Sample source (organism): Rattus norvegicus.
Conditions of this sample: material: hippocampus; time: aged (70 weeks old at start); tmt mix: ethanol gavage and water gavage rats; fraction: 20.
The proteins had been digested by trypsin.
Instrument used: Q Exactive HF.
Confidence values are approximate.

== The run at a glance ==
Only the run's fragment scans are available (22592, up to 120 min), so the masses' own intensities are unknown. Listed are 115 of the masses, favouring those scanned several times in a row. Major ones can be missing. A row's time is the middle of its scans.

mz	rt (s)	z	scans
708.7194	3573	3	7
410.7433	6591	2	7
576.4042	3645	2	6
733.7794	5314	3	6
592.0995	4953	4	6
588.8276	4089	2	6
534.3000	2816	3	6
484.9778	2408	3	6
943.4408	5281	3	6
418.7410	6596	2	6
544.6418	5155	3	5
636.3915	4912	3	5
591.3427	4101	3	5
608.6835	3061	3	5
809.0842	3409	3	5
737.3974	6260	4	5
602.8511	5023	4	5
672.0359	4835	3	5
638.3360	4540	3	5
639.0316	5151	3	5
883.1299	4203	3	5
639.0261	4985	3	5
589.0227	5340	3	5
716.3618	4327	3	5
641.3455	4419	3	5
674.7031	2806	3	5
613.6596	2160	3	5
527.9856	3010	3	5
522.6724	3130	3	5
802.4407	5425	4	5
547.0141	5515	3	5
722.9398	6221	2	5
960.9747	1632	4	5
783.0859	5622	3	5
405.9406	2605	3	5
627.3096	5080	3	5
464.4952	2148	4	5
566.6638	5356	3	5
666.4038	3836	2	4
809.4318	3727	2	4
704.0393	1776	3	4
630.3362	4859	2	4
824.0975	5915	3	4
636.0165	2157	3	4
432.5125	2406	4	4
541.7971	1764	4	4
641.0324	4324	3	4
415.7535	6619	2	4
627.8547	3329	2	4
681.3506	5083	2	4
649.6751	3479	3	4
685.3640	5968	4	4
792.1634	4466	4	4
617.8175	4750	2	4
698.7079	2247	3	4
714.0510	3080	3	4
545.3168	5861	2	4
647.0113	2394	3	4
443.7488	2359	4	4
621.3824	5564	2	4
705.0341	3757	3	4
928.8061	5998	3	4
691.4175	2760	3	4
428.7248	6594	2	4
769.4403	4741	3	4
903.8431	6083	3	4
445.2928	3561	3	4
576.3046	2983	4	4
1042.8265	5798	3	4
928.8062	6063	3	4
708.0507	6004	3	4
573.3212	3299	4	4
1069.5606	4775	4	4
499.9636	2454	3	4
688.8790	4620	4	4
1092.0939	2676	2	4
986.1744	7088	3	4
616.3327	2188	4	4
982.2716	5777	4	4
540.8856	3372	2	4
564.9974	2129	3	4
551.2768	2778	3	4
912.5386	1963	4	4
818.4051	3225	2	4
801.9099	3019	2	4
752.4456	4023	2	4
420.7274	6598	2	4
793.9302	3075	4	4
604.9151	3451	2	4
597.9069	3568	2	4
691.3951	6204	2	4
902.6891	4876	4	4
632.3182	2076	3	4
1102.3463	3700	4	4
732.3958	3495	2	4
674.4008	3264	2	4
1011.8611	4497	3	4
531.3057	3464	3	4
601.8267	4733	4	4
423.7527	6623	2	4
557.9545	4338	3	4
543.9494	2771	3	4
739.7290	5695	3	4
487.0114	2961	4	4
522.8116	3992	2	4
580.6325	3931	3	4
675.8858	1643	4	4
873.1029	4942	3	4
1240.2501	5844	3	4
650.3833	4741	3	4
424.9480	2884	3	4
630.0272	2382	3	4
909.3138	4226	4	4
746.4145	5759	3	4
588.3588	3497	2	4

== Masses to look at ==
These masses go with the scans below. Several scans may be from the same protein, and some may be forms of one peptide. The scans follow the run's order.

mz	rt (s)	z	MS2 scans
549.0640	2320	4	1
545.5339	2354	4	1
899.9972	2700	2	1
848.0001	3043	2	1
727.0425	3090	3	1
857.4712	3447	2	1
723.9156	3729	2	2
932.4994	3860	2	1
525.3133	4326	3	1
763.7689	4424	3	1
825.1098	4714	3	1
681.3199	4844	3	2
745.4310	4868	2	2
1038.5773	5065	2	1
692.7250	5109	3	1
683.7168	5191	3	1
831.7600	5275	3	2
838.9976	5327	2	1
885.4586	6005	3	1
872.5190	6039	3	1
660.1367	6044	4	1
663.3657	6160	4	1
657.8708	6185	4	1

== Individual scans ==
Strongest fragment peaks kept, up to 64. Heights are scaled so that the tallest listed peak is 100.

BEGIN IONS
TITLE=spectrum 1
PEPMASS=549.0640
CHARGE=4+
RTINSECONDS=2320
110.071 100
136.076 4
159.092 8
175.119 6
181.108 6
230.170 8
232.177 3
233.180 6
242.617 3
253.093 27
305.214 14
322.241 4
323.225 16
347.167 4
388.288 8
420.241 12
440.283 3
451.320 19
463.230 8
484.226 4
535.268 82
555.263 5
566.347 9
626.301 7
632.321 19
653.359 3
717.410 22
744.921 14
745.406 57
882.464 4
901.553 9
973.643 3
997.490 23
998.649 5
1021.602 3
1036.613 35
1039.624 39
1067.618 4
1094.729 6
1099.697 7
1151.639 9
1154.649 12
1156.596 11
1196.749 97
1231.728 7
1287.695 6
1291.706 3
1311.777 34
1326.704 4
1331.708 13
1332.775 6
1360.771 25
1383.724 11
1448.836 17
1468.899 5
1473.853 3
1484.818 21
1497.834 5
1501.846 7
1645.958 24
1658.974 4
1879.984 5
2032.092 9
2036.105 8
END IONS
Top hit: [+304.2071]-DDPLHDPTK[+304.2071]DK[+304.2071]
Confidence in the match: 99%
From: Shisa family member 9 (Shisa9, A0A8I6ACW8)
Peaks accounted for: Imm-H at 110.071, y5 at 1196.749, b2 at 535.268, b4 at 745.406, y6 at 1311.777, internal-HD at 253.093, b6 at 997.490, a4 at 717.410, y1 at 451.320, b3 at 632.321, y7 at 1448.836, intact tag at 305.214, b1 at 420.241, y2 at 566.347, internal-DPLH at 463.230, y4 at 1099.697, y3 at 998.649, b5 at 882.464, y9 at 1658.974

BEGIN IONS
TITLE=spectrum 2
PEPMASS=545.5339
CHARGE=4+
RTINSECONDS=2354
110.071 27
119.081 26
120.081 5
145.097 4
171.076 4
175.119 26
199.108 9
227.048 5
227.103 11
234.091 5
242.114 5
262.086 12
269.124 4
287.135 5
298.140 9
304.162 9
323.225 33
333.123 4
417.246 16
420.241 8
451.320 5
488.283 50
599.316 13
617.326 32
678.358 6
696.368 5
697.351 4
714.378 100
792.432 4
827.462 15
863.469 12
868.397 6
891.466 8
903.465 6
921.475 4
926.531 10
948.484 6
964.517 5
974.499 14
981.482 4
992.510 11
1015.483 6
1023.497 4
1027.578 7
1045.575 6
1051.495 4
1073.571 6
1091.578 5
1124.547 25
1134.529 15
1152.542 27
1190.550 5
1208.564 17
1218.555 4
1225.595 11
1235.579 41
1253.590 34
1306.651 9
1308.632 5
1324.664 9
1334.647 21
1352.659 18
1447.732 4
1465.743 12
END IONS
Top hit: [+304.2071]-TC[+57.0215]AYTNHTVLPEALER
Confidence in the match: 99%
From: Glycogen phosphorylase, muscle form (Pygm, P09812) (or a close relative)
Peaks accounted for: y6 at 714.378, y4 at 488.283, b8-H2O at 1235.579, b8 at 1253.590, y5 at 617.326, b7 at 1152.542, Imm-H at 110.071, y1 at 175.119, a7 at 1124.547, b9-H2O at 1334.647, b9 at 1352.659, y3 at 417.246, b7-H2O at 1134.529, y7 at 827.462, y5-H2O at 599.316, b10 at 1465.743, internal-PE at 227.103, a8 at 1225.595, y8 at 926.531, y2 at 304.162, internal-PEA at 298.140, internal-PE-CO at 199.108, a9 at 1324.664, y9 at 1027.578, b6 at 1015.483, y2-NH3 at 287.135, y6-H2O at 696.368, b10-H2O at 1447.732, y6-NH3 at 697.351

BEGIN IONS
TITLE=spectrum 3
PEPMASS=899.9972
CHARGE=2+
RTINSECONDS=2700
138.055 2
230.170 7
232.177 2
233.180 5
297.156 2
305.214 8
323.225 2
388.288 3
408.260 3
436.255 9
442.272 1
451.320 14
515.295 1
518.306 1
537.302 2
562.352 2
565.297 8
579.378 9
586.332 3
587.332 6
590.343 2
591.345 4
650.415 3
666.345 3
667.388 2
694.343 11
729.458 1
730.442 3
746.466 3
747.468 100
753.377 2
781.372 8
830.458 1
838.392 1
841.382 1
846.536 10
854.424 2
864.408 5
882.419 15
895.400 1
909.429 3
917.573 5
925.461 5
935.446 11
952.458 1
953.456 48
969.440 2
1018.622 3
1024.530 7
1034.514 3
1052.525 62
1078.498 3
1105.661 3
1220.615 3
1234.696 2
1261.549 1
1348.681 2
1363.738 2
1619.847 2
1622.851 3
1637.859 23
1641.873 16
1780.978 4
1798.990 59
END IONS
Top hit: [+304.2071]-MEESTAVPAQK[+304.2071]
Confidence in the match: 99%
From: Presequence protease, mitochondrial (Pitrm1, A0A0G2K6D5)
Peaks accounted for: y4 at 747.468, b7 at 1052.525, prec at 1798.990, b6 at 953.456, b5 at 882.419, y1 at 451.320, b6-H2O at 935.446, b3 at 694.343, y5 at 846.536, b1 at 436.255, y2 at 579.378, b4 at 781.372, b2 at 565.297, intact tag at 305.214, a7 at 1024.530, a6 at 925.461, b5-H2O at 864.408, y6 at 917.573, b9 at 1220.615, y8 at 1105.661, y3 at 650.415, a1 at 408.260, a3 at 666.345, y4-NH3 at 730.442, b7-H2O at 1034.514, y7 at 1018.622, a5 at 854.424, y2-NH3 at 562.352, y10 at 1363.738, b10 at 1348.681, y9 at 1234.696, internal-PAQ at 297.156, a4 at 753.377, a2 at 537.302, y4-H2O at 729.458

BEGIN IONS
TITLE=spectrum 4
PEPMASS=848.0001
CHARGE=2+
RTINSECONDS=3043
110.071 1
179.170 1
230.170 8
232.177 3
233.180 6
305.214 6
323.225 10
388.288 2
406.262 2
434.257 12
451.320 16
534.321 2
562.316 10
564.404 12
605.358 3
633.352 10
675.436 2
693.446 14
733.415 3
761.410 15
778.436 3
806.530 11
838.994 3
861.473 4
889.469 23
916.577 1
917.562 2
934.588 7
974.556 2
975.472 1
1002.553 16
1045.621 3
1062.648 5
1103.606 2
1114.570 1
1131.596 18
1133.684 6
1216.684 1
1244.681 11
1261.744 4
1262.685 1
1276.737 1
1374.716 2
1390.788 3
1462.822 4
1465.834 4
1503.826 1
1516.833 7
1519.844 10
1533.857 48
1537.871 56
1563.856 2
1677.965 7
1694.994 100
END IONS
Top hit: [+304.2071]-EQAQQIELK[+304.2071]
Confidence in the match: 99%
From: Presequence protease, mitochondrial (Pitrm1, A0A0G2K6D5)
Peaks accounted for: prec at 1694.994, b5 at 889.469, b7 at 1131.596, b6 at 1002.553, y1 at 451.320, b4 at 761.410, y3 at 693.446, y2 at 564.404, b1 at 434.257, y4 at 806.530, b8 at 1244.681, b2 at 562.316, b3 at 633.352, y5 at 934.588, intact tag at 305.214, y7 at 1133.684, y6 at 1062.648, y8 at 1261.744, a5 at 861.473, a4 at 733.415, prec-H2O^2+ at 838.994, a3 at 605.358, y6-NH3 at 1045.621, y5-NH3 at 917.562, a1 at 406.262, a6 at 974.556, a7 at 1103.606, a2 at 534.321, y3-H2O at 675.436, y5-H2O at 916.577, b7-NH3 at 1114.570, a8 at 1216.684

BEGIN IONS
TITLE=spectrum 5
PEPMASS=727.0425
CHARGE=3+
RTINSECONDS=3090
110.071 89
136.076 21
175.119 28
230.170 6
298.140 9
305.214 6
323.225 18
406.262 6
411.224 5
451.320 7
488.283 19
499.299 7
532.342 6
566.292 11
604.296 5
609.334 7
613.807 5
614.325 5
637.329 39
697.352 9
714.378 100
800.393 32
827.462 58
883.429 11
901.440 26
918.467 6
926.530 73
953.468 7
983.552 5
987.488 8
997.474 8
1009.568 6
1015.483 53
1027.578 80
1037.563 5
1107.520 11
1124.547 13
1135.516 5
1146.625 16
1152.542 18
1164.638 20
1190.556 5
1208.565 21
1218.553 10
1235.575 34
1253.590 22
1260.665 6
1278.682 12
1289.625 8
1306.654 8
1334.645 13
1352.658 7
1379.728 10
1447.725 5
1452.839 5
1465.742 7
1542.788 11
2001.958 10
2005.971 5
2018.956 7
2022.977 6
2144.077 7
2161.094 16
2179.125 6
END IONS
Same neutral mass as scan 2, in a different charge state, but 12 min later. The peaks in common include scan 2's b9, b10, y1, y4, y6, y7, y8 and y9.
Top hit: [+304.2071]-TC[+57.0215]AYTNHTVLPEALER
Confidence in the match: 99%
From: Glycogen phosphorylase, muscle form (Pygm, P09812) (or a close relative)
Peaks accounted for: y6 at 714.378, Imm-H at 110.071, y9 at 1027.578, y8 at 926.530, y7 at 827.462, b6 at 1015.483, b3 at 637.329, b8-H2O at 1235.575, b4 at 800.393, y1 at 175.119, b5 at 901.440, b8 at 1253.590, Imm-Y at 136.076, y10 at 1164.638, y4 at 488.283, b7 at 1152.542, y10-H2O at 1146.625, b9-H2O at 1334.645, a7 at 1124.547, y11 at 1278.682, b2 at 566.292, y13 at 1542.788, b5-H2O at 883.429, y12 at 1379.728, internal-PEA at 298.140, y6-NH3 at 697.352, b6-H2O at 997.474, a6 at 987.488, a3 at 609.334, b10 at 1465.742, b9 at 1352.658, y9-H2O at 1009.568, b1 at 406.262, intact tag at 305.214, prec at 2179.125, y11-H2O at 1260.665, internal-LPEA at 411.224, b10-H2O at 1447.725, b7-NH3 at 1135.516

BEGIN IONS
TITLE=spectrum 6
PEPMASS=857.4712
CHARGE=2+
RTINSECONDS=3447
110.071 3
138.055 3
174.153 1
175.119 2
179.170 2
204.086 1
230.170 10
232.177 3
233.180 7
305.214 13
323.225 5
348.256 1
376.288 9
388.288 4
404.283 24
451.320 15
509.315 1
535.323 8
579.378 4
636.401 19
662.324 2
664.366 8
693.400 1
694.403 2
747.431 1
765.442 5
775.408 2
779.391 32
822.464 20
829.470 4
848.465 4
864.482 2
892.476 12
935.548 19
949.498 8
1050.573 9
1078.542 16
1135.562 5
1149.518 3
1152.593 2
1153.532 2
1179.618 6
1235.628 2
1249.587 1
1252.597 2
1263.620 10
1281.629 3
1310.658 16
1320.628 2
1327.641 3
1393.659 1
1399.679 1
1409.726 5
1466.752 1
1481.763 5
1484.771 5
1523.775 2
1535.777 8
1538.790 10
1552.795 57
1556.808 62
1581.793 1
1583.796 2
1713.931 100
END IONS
Top hit: [+304.2071]-VMEDLGEGQK[+304.2071]
Confidence in the match: 99%
From: Plastin-3 (Pls3, Q63598)
Peaks accounted for: prec at 1713.931, b4 at 779.391, b1 at 404.283, y5 at 822.464, y3 at 636.401, y6 at 935.548, y9 at 1310.658, b7 at 1078.542, y1 at 451.320, intact tag at 305.214, b5 at 892.476, b9 at 1263.620, a1 at 376.288, y7 at 1050.573, b3 at 664.366, b2 at 535.323, b6 at 949.498, y8 at 1179.618, b8 at 1135.562, y4 at 765.442, prec-H2O^2+ at 848.465, y2 at 579.378, a5 at 864.482, a9 at 1235.628, y4-H2O at 747.431

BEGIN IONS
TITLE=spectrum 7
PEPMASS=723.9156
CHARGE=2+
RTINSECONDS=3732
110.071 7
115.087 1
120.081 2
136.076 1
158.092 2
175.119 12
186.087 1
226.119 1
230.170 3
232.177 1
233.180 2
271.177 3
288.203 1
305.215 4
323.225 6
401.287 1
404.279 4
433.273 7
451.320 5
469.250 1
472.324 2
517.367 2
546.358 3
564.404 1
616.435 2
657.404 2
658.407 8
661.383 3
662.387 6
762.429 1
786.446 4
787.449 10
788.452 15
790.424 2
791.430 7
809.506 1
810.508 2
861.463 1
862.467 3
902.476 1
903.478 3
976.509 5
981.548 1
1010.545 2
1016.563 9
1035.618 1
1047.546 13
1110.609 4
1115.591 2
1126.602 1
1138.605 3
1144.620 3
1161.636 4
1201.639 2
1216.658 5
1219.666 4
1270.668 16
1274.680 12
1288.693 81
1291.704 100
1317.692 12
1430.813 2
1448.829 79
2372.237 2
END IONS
Top hit: [+304.2071]-QLDEANALLR
Confidence in the match: 90%
From: Rho-associated protein kinase 2 (Rock2, Q62868)
Peaks accounted for: y1 at 175.119, b1 at 433.273, y7 at 786.446, intact tag at 305.215, b3 at 661.383, b2 at 546.358, y2-NH3 at 271.177, y6 at 657.404, y4 at 472.324, y1-NH3 at 158.092, b4 at 790.424, y2 at 288.203, a4 at 762.429, y3 at 401.287, b5 at 861.463

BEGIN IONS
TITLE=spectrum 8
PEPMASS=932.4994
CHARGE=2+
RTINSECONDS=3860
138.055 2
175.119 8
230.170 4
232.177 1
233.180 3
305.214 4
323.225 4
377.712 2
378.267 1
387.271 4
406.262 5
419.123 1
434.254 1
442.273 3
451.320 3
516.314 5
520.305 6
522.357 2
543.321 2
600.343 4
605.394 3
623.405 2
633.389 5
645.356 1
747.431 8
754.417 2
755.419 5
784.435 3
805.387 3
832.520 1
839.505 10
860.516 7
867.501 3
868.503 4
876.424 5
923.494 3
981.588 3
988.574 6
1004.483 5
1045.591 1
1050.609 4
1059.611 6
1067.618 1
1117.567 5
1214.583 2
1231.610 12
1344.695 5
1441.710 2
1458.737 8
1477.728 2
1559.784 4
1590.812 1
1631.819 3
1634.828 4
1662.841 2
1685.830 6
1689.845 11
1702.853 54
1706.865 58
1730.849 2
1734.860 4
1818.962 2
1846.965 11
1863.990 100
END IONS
Top hit: [+304.2071]-TNINLQAC[+57.0215]EELVR
Confidence in the match: 99%
From: WD repeat and FYVE domain-containing protein 3 (Wdfy3, A0A8I6A7K7)
Peaks accounted for: prec at 1863.990, y10 at 1231.610, y1 at 175.119, y12 at 1458.737, b4 at 747.431, b5 at 860.516, b2 at 520.305, b7 at 1059.611, b6 at 988.574, y9 at 1117.567, y8 at 1004.483, y7 at 876.424, b3 at 633.389, b1 at 406.262, y4 at 516.314, y11 at 1344.695, y3 at 387.271, intact tag at 305.214, a3 at 605.394, y6 at 805.387, prec-H2O^2+ at 923.494, y10-NH3 at 1214.583, b10 at 1477.728, y12-NH3 at 1441.710, internal-C[+57.0215]EE at 419.123, a5 at 832.520, a1 at 378.267, y5 at 645.356, b11 at 1590.812

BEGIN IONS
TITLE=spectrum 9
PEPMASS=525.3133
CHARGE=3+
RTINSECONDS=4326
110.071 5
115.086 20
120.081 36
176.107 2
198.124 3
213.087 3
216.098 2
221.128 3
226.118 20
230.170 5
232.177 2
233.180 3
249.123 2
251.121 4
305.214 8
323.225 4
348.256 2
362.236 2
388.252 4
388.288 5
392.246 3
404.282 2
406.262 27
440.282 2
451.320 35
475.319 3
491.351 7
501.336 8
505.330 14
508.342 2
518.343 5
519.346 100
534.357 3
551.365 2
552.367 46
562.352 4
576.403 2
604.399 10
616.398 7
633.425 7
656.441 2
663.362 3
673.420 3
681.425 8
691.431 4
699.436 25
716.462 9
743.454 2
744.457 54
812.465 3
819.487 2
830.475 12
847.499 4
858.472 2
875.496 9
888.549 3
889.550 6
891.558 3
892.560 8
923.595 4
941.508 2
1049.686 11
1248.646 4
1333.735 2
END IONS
Top hit: [+304.2071]-TLPQMFTK[+304.2071]
Confidence in the match: 99%
From: SEC24 homolog A, COPII coat complex component (Sec24a, D3ZZA8)
Peaks accounted for: b2 at 519.346, b4 at 744.457, y2 at 552.367, Imm-F at 120.081, y1 at 451.320, b1 at 406.262, y3 at 699.436, internal-PQ at 226.118, y4 at 830.475, a4 at 716.462, b5 at 875.496, b2-H2O at 501.336, intact tag at 305.214, y3-H2O at 681.425, b3 at 616.398, a2 at 491.351, a5 at 847.499, y4-H2O at 812.465, internal-PQ-CO at 198.124, y2-H2O at 534.357, internal-FT-CO at 221.128, y5-NH3 at 941.508, internal-FT at 249.123, b5-NH3 at 858.472

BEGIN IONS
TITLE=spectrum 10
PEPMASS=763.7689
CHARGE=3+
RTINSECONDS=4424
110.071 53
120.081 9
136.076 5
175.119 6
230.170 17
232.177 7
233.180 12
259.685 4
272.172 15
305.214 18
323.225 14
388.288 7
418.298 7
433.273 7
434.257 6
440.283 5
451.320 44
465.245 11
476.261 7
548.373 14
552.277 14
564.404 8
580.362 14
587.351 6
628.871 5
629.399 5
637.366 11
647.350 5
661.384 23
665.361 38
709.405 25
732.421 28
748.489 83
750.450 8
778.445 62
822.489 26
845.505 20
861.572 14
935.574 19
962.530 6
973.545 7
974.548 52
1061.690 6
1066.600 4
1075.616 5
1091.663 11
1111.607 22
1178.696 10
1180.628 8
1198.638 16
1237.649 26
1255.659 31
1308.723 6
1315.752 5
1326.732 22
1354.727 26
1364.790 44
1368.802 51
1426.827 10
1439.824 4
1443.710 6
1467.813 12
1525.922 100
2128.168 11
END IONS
Top hit: [+304.2071]-QLDALEHSGVLLEEK[+304.2071]
Confidence in the match: 99%
From: MICAL-like protein 1 (Micall1, D3ZQL6)
Peaks accounted for: Imm-H at 110.071, b6 at 974.548, y1 at 451.320, b9 at 1255.659, b4 at 732.421, y4 at 822.489, b9-H2O at 1237.649, b10 at 1354.727, y3 at 709.405, b3 at 661.384, b7 at 1111.607, a10 at 1326.732, b5 at 845.505, y5 at 935.574, intact tag at 305.214, b8 at 1198.638, y2 at 580.362, b11 at 1467.813, y7 at 1091.663, y8 at 1178.696, b8-H2O at 1180.628, b1 at 433.273, y9 at 1315.752, a11 at 1439.824

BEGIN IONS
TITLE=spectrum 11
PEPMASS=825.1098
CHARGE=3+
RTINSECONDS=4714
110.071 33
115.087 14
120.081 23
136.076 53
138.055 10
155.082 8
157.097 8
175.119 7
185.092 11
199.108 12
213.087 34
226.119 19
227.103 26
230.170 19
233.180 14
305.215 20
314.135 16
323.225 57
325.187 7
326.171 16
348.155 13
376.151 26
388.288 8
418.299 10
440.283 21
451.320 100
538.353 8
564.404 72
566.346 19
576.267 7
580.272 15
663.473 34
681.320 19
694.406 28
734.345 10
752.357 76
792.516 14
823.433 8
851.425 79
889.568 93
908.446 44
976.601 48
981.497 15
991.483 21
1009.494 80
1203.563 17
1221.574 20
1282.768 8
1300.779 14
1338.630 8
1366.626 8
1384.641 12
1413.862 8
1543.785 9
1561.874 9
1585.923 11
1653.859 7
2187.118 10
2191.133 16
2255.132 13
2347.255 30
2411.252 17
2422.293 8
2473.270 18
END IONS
Top hit: [+304.2071]-C[+57.0215]DTAVGTPDYISPEVLK[+304.2071]
Confidence in the match: 99%
From: Rho-associated protein kinase 2 (Rock2, Q62868) (or a close relative)
Peaks accounted for: y1 at 451.320, y5 at 889.568, b7 at 1009.494, b5 at 851.425, b4 at 752.357, y2 at 564.404, Imm-Y at 136.076, y6 at 976.601, b6 at 908.446, y3 at 663.473, internal-PD at 213.087, internal-PE at 227.103, internal-PDY at 376.151, b7-H2O at 991.483, b9 at 1221.574, intact tag at 305.215, b3 at 681.320, b9-H2O at 1203.563, internal-PEV at 326.171, internal-TPD at 314.135, a7 at 981.497, b2 at 580.272, y4 at 792.516, b10 at 1384.641, internal-TP at 199.108, internal-SP at 185.092, b4-H2O at 734.345, b10-H2O at 1366.626, internal-VG at 157.097, a5 at 823.433, internal-PDYIS at 576.267

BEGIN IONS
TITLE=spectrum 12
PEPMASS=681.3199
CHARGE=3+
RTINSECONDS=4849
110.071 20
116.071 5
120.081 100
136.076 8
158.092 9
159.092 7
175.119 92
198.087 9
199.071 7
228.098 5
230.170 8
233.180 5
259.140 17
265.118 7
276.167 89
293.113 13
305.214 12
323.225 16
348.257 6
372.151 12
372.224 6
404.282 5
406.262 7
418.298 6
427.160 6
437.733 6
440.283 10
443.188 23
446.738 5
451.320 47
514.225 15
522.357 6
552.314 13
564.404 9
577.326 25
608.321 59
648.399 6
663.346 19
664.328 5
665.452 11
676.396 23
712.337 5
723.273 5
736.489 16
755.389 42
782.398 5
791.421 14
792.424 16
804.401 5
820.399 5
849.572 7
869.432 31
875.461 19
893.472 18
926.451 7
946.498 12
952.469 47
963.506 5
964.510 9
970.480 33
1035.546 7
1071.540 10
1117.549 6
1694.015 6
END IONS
Top hit: [+304.2071]-TSDFNTFLAQEGC[+47.9847]TR
Confidence in the match: 90%
From: Cysteine and histidine-rich domain-containing protein 1 (Chordc1, D4A4T9)
Peaks accounted for: Imm-F at 120.081, y1 at 175.119, y2 at 276.167, b3 at 608.321, b6-H2O at 952.469, b4 at 755.389, b6 at 970.480, b5 at 869.432, y2-NH3 at 259.140, intact tag at 305.214, y1-NH3 at 158.092, b1 at 406.262, b7 at 1117.549, y3 at 427.160, y6-H2O at 723.273

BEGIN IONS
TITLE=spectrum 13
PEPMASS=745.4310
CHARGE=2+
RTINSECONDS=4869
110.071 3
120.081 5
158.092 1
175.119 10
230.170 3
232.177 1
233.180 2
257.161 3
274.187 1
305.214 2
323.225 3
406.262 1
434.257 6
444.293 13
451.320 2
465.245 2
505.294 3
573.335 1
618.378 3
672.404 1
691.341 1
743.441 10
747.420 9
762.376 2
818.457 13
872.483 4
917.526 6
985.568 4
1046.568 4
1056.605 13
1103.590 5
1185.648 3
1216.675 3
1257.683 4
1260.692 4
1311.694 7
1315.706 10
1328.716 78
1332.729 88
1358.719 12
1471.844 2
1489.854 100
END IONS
Top hit: [+304.2071]-EALEAVEGLVR
Confidence in the match: 99%
From: Cytoskeleton-associated protein 5 (Ckap5, A0A8I6ALB1)
Peaks accounted for: prec at 1489.854, y10 at 1056.605, y4 at 444.293, b5 at 818.457, y1 at 175.119, y7 at 743.441, b4 at 747.420, b1 at 434.257, b6 at 917.526, b8 at 1103.590, b7 at 1046.568, y9 at 985.568, y8 at 872.483, b3 at 618.378, b2 at 505.294, b9 at 1216.675, y2-NH3 at 257.161, intact tag at 305.214, a1 at 406.262, y6 at 672.404, y1-NH3 at 158.092, y5 at 573.335, y2 at 274.187

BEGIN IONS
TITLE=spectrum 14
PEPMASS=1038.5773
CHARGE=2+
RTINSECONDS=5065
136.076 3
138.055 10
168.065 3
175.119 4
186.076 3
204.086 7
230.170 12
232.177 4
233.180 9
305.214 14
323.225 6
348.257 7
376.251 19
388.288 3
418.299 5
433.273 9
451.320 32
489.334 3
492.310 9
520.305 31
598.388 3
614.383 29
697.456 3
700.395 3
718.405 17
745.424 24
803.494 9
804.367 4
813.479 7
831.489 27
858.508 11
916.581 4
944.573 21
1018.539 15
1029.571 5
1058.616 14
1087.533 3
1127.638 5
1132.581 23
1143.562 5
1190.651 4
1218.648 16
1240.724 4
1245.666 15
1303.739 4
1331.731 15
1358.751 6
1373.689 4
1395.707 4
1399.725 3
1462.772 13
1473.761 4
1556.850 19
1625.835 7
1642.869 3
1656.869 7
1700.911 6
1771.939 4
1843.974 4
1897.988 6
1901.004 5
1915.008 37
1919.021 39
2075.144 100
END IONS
Top hit: [+304.2071]-AGSPTLLNC[+57.0215]LMYK[+304.2071]
Confidence in the match: 99%
From: dolichyl-diphosphooligosaccharide--protein glycotransferase (Stt3b, A0ABK0L9F4)
Peaks accounted for: y1 at 451.320, b3 at 520.305, y2 at 614.383, b6 at 831.489, y3 at 745.424, y6 at 1132.581, b7 at 944.573, y10 at 1556.850, b1 at 376.251, b5 at 718.405, b9 at 1218.648, b10 at 1331.731, y7 at 1245.666, y5 at 1018.539, intact tag at 305.214, b8 at 1058.616, b11 at 1462.772, y4 at 858.508, b2 at 433.273, a6 at 803.494, a3 at 492.310, a1 at 348.257, b12 at 1625.835, b6-H2O at 813.479, y12 at 1700.911, y8 at 1358.751, prec-H2O^2+ at 1029.571, a9 at 1190.651, a7 at 916.581, a10 at 1303.739, Imm-Y at 136.076, b5-H2O at 700.395

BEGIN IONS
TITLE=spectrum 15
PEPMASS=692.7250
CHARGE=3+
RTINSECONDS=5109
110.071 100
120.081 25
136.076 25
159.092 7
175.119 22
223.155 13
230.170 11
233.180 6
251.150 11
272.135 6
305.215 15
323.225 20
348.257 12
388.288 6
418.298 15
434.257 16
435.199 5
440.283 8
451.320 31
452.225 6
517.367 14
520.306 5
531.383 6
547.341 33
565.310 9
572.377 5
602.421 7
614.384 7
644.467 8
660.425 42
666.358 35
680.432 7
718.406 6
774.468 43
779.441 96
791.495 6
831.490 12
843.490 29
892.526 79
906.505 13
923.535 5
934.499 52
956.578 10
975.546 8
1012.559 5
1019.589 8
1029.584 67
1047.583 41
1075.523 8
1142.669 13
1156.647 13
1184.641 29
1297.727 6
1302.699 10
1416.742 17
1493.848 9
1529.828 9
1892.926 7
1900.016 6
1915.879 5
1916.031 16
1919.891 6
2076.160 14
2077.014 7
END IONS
Top hit: [+304.2071]-Q[+0.9840]LLNC[+57.0215]LHIITLYNR
Confidence in the match: 99%
From: Glycogen phosphorylase, muscle form (Pygm, P09812) (or a close relative)
Peaks accounted for: Imm-H at 110.071, y6 at 779.441, y7 at 892.526, y8 at 1029.584, b5 at 934.499, b4 at 774.468, b3 at 660.425, b6 at 1047.583, y5 at 666.358, b2 at 547.341, b7 at 1184.641, Imm-Y at 136.076, y1 at 175.119, y11 at 1416.742, b1 at 434.257, intact tag at 305.215, prec at 2076.160, y9 at 1142.669, internal-LH-CO at 223.155, a5 at 906.505, a7 at 1156.647, internal-LH at 251.150, y10 at 1302.699, y12 at 1529.828, b10-H2O at 1493.848, y4 at 565.310, a6 at 1019.589, b8 at 1297.727, y2-NH3 at 272.135, y3 at 452.225, y3-NH3 at 435.199, y8-NH3 at 1012.559

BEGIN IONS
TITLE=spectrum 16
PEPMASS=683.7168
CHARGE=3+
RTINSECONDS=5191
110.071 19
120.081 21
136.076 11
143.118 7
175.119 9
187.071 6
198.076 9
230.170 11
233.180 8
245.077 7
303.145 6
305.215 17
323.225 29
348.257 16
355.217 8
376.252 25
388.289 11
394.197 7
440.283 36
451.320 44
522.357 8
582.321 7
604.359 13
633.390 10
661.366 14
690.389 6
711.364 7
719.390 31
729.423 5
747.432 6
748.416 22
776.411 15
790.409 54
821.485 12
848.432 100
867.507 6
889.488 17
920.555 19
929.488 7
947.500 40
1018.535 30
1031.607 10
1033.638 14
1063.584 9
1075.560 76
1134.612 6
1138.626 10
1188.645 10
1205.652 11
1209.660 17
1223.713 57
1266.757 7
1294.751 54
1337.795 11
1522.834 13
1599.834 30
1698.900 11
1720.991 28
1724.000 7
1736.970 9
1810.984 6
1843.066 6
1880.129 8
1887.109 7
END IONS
Top hit: [+304.2071]-EGLDEVAGIIN[-17.0265]EAK[+304.2071]
Confidence in the match: 75%
From: Cytoskeleton-associated protein 5 (Ckap5, A0A8I6ALB1), if the peptide is right
Peaks accounted for: b5 at 848.432, b8 at 1075.560, y1 at 451.320, b6 at 947.500, b4 at 719.390, b7 at 1018.535, y4 at 748.416, intact tag at 305.215, b3 at 604.359, b9 at 1188.645, y3-H2O at 633.390, y7 at 1031.607, y2 at 522.357, b6-H2O at 929.488

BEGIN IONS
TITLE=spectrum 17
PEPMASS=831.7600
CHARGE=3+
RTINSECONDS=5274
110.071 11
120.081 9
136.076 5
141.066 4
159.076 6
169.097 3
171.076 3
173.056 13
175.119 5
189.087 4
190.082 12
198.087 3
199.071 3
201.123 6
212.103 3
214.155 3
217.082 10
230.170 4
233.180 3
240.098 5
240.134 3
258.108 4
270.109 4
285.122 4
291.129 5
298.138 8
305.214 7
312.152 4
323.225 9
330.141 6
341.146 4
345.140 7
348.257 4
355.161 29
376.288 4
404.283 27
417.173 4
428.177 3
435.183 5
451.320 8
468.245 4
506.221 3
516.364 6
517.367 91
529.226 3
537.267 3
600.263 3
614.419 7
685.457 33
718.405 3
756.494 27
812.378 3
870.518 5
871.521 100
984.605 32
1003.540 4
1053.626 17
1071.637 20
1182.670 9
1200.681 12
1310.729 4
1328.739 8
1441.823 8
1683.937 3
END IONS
Top hit: [+304.2071]-VIPAADLSEQISTAGTEASGTGN
Confidence in the match: 99%
From: Glycogen phosphorylase, muscle form (Pygm, P09812)
Peaks accounted for: b6 at 871.521, b2 at 517.367, b4 at 685.457, b7 at 984.605, internal-PAAD at 355.161, b5 at 756.494, b1 at 404.283, b8 at 1071.637, b8-H2O at 1053.626, y2-NH3 at 173.056, b9 at 1200.681, y2 at 190.082, internal-SE at 217.082, b9-H2O at 1182.670, b11 at 1441.823, b10 at 1328.739, b3 at 614.419, internal-SEQ at 345.140, intact tag at 305.214, internal-GT at 159.076, internal-LS at 201.123, y4-H2O at 330.141, internal-EQ-H2O at 240.098, y3 at 291.129, y5 at 435.183, internal-EQ at 258.108, y5-H2O at 417.173, b10-H2O at 1310.729, a1 at 376.288, internal-PAADL at 468.245, internal-ST at 189.087, internal-GT-H2O at 141.066, internal-PAA at 240.134, internal-PA at 169.097, internal-SE-H2O at 199.071, internal-ST-H2O at 171.076, y6 at 506.221

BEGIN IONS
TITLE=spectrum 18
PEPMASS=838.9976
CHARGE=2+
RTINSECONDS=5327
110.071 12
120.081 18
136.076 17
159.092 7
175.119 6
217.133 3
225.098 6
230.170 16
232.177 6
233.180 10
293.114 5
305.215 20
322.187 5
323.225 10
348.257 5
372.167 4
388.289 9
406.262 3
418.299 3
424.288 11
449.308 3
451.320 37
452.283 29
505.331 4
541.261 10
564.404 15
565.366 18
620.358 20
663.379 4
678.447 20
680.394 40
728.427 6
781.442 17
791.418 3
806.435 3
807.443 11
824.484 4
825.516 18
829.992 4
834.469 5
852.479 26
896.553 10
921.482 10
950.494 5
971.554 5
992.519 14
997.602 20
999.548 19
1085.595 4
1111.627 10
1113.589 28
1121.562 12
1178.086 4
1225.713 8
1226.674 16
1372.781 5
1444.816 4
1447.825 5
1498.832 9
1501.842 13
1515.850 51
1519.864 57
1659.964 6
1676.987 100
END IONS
Top hit: [+304.2071]-FLDTAFNLK[+304.2071]
Confidence in the match: 99%
From: 2-oxoglutarate dehydrogenase-like, mitochondrial (Ogdhl, D3ZQD3)
Peaks accounted for: prec at 1676.987, b3 at 680.394, y1 at 451.320, b1 at 452.283, b7 at 1113.589, b5 at 852.479, y3 at 678.447, y6 at 997.602, intact tag at 305.215, b6 at 999.548, y4 at 825.516, Imm-F at 120.081, b2 at 565.366, b4 at 781.442, b8 at 1226.674, y2 at 564.404, a1 at 424.288, y5 at 896.553, y8 at 1225.713, a6 at 971.554, b5-H2O at 834.469, a5 at 824.484, prec-H2O^2+ at 829.992, a7 at 1085.595

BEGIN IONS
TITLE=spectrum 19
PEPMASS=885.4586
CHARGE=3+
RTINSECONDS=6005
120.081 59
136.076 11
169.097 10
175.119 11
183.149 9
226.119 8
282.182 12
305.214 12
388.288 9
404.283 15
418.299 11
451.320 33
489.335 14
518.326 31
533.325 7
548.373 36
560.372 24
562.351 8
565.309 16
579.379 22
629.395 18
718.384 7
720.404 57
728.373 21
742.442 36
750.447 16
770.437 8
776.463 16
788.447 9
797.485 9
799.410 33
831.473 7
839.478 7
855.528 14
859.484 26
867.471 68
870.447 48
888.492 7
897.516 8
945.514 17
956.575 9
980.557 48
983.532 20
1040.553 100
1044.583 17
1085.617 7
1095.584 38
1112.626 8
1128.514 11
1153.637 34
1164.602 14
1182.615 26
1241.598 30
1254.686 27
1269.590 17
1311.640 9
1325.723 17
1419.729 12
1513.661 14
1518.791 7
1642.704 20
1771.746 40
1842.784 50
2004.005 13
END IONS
Top hit: [+304.2071]-LAAC[+57.0215]FLDSM[+15.9949]ATLGLAAYGYGIR
Confidence in the match: 99%
From: Glycogen phosphorylase, muscle form (Pygm, P09812) (or a close relative)
Peaks accounted for: y10 at 1040.553, b5 at 867.471, Imm-F at 120.081, b4 at 720.404, b6 at 980.557, y8 at 870.447, b7 at 1095.584, y11 at 1153.637, y7 at 799.410, y12 at 1254.686, b8 at 1182.615, b3 at 560.372, y6 at 728.373, y9 at 983.532, y13 at 1325.723, y5 at 565.309, b8-H2O at 1164.602, b2 at 489.335, intact tag at 305.214, b1 at 418.299, Imm-Y at 136.076, y1 at 175.119, b9-H2O at 1311.640, a5 at 839.478

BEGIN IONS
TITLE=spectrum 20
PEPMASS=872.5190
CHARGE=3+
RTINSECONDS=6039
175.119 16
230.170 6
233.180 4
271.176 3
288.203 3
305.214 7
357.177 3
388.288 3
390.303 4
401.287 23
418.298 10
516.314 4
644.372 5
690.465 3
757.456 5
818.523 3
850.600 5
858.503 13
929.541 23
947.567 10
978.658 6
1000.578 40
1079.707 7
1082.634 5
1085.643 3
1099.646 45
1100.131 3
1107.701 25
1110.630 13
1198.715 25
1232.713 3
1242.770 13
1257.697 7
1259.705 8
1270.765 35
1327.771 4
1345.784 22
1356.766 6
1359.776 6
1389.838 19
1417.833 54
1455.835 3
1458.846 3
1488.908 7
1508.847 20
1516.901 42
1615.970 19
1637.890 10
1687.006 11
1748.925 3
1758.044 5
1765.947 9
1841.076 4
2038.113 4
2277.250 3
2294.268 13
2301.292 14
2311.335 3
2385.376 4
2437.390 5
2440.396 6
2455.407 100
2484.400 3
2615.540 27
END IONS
Top hit: [+304.2071]-LK[+304.2071]QEYFVVAATLQDIIR
Confidence in the match: 99%
From: Glycogen phosphorylase, muscle form (Pygm, P09812) (or a close relative)
Peaks accounted for: b6 at 1417.833, y10 at 1099.646, b7 at 1516.901, y9 at 1000.578, b5 at 1270.765, prec at 2615.540, b4 at 1107.701, y11 at 1198.715, y3 at 401.287, y8 at 929.541, y12 at 1345.784, y13 at 1508.847, a6 at 1389.838, b8 at 1615.970, y1 at 175.119, y7 at 858.503, a5 at 1242.770, b9 at 1687.006, y14 at 1637.890, b1 at 418.298, y15 at 1765.947, intact tag at 305.214, a7 at 1488.908, a4 at 1079.707, b3 at 978.658, b2 at 850.600, y5 at 644.372, y6 at 757.456, b10 at 1758.044, a1 at 390.303, y4 at 516.314, y12-H2O at 1327.771, b11-H2O at 1841.076, b15-NH3 at 2311.335, y2 at 288.203, internal-LQD at 357.177, y15-NH3 at 1748.925, y2-NH3 at 271.176

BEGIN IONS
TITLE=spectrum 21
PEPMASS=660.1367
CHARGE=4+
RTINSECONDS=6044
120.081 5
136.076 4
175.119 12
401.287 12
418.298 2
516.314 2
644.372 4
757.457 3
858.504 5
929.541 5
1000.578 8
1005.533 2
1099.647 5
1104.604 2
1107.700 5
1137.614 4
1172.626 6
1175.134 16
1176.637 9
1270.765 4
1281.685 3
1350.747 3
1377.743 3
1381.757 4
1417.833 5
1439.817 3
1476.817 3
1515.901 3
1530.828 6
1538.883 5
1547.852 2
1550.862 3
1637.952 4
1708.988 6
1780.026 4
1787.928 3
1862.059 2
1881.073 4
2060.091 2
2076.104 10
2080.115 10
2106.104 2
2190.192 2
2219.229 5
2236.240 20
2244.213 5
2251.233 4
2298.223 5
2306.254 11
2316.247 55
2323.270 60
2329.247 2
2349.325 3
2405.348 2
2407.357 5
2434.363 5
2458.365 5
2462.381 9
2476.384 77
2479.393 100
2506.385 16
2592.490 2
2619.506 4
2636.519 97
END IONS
Top hit: no confident match

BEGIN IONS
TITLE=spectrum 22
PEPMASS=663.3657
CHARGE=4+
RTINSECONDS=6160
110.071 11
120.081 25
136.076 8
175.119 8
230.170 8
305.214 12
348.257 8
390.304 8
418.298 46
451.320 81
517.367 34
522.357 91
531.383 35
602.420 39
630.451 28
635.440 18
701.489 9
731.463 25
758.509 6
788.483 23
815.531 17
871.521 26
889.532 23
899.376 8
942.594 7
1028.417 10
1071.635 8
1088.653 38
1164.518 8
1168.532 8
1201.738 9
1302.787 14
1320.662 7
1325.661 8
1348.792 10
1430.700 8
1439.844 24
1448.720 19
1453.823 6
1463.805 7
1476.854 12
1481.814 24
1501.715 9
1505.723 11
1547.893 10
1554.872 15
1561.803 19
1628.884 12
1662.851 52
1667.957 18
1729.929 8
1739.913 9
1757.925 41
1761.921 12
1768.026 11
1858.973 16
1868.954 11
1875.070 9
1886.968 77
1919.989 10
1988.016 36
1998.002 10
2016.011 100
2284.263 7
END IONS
Top hit: [+304.2071]-LIAEGTVTLQEFEEEIAK[+304.2071] with a sodium ion in place of a proton (+21.982 Da) (unlocalised)
Confidence in the match: 90%
From: 2-oxoglutarate dehydrogenase-like, mitochondrial (Ogdhl, D3ZQD3)
Peaks accounted for: b15 at 2016.011, y2 at 522.357, y1 at 451.320, b14 at 1886.968, y11 at 1662.851, b1 at 418.298, b13 at 1757.925, b3 at 602.420, a15 at 1988.016, b2 at 531.383, b6-H2O at 871.521, Imm-F at 120.081, b4 at 731.463, b11 at 1481.814, b5 at 788.483, b6 at 889.532, y9 at 1448.720, y10 at 1561.803, y3 at 635.440, a14 at 1858.973, b12 at 1628.884, intact tag at 305.214, y12 at 1761.921, b14-H2O at 1868.954, b15-H2O at 1998.002, y14 at 1919.989, b13-H2O at 1739.913, b8-H2O at 1071.635, a1 at 390.304, a13 at 1729.929, y9-H2O at 1430.700, y8 at 1320.662, b11-H2O at 1463.805, a11 at 1453.823

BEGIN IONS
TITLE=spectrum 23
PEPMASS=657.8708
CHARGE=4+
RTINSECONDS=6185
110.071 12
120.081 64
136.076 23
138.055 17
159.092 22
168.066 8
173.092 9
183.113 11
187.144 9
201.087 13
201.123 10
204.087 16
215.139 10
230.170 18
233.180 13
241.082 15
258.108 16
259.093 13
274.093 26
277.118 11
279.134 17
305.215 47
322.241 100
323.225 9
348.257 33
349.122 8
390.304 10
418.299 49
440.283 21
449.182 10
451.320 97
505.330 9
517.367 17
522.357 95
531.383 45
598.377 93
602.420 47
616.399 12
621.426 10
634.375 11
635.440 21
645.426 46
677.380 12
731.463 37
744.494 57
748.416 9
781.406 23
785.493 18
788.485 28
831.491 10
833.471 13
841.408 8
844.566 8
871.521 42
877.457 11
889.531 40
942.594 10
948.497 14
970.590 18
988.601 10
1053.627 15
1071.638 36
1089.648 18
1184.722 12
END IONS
Relative to scan 22, the neutral mass is about 21.98 Da lighter. The peaks in common include scan 22's b2, b3, b4, b5, b6, y1, y2 and y3.
Top hit: [+304.2071]-LIAEGTVTLQEFEEEIAK[+304.2071]
Confidence in the match: 99%
From: 2-oxoglutarate dehydrogenase-like, mitochondrial (Ogdhl, D3ZQD3)
Peaks accounted for: y1 at 451.320, y2 at 522.357, Imm-F at 120.081, b1 at 418.299, intact tag at 305.215, b3 at 602.420, b2 at 531.383, b6-H2O at 871.521, b6 at 889.531, b4 at 731.463, b8-H2O at 1071.638, b5 at 788.485, y3 at 635.440, b8 at 1089.648, b7-H2O at 970.590, internal-QE at 258.108, internal-EE-H2O at 241.082, internal-AE at 201.087, internal-EE at 259.093, b9-H2O at 1184.722, internal-TV-H2O at 183.113, internal-EF at 277.118, b7 at 988.601, internal-TV at 201.123, a1 at 390.304, internal-TL at 215.139, internal-AE-CO at 173.092, internal-TL-CO at 187.144, y2-NH3 at 505.330

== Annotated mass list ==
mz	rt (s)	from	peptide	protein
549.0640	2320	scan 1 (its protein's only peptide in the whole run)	[+304.2071]-DDPLHDPTK[+304.2071]DK[+304.2071]	Shisa9 (rests on one peptide)
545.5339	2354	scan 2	[+304.2071]-TC[+57.0215]AYTNHTVLPEALER	Pygm (or a close relative)
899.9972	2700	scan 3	[+304.2071]-MEESTAVPAQK[+304.2071]	Pitrm1
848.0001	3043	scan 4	[+304.2071]-EQAQQIELK[+304.2071]	Pitrm1
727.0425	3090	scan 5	[+304.2071]-TC[+57.0215]AYTNHTVLPEALER	Pygm (or a close relative)
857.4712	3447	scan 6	[+304.2071]-VMEDLGEGQK[+304.2071]	Pls3
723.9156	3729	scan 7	[+304.2071]-QLDEANALLR	Rock2
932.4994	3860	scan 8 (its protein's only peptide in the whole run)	[+304.2071]-TNINLQAC[+57.0215]EELVR	Wdfy3 (rests on one peptide)
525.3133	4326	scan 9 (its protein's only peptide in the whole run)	[+304.2071]-TLPQMFTK[+304.2071]	Sec24a (rests on one peptide)
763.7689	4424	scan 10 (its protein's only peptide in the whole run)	[+304.2071]-QLDALEHSGVLLEEK[+304.2071]	Micall1 (rests on one peptide)
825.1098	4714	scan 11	[+304.2071]-C[+57.0215]DTAVGTPDYISPEVLK[+304.2071]	Rock2 (or a close relative)
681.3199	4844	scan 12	[+304.2071]-TSDFNTFLAQEGC[+47.9847]TR	Chordc1
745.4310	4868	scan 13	[+304.2071]-EALEAVEGLVR	Ckap5
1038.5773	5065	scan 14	[+304.2071]-AGSPTLLNC[+57.0215]LMYK[+304.2071]	Stt3b
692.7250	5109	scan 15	[+304.2071]-Q[+0.9840]LLNC[+57.0215]LHIITLYNR	Pygm (or a close relative)
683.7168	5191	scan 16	[+304.2071]-EGLDEVAGIIN[-17.0265]EAK[+304.2071] (uncertain)	Ckap5, if the peptide is right
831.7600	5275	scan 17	[+304.2071]-VIPAADLSEQISTAGTEASGTGN	Pygm
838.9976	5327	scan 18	[+304.2071]-FLDTAFNLK[+304.2071]	Ogdhl
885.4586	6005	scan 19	[+304.2071]-LAAC[+57.0215]FLDSM[+15.9949]ATLGLAAYGYGIR	Pygm (or a close relative)
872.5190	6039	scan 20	[+304.2071]-LK[+304.2071]QEYFVVAATLQDIIR	Pygm (or a close relative)
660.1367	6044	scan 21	unassigned	-
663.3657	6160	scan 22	[+304.2071]-LIAEGTVTLQEFEEEIAK[+304.2071] + a sodium ion in place of a proton (+21.982 Da) (site open)	Ogdhl
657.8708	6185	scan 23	[+304.2071]-LIAEGTVTLQEFEEEIAK[+304.2071]	Ogdhl

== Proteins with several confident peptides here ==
- Scans 2, 5, 15, 17, 19 and 20: 5 peptides of Glycogen phosphorylase, muscle form (Pygm, P09812). These scans cover residues 140-161, 294-310, 372-387, 577-590 and 657-679 of its 842 residues. 4 of the peptides could also come from a close relative.
- Scans 3 and 4: 2 peptides of Presequence protease, mitochondrial (Pitrm1, A0A0G2K6D5). These scans cover residues 290-300 and 633-641 of its 1035 residues.
- Scans 7 and 11: 2 peptides of Rho-associated protein kinase 2 (Rock2, Q62868). These scans cover residues 247-263 and 563-572 of its 1388 residues. 1 of the peptides could also come from a close relative.
- Scans 18, 22 and 23: 2 peptides of 2-oxoglutarate dehydrogenase-like, mitochondrial (Ogdhl, D3ZQD3). These scans cover residues 531-548 and 995-1003 of its 1010 residues.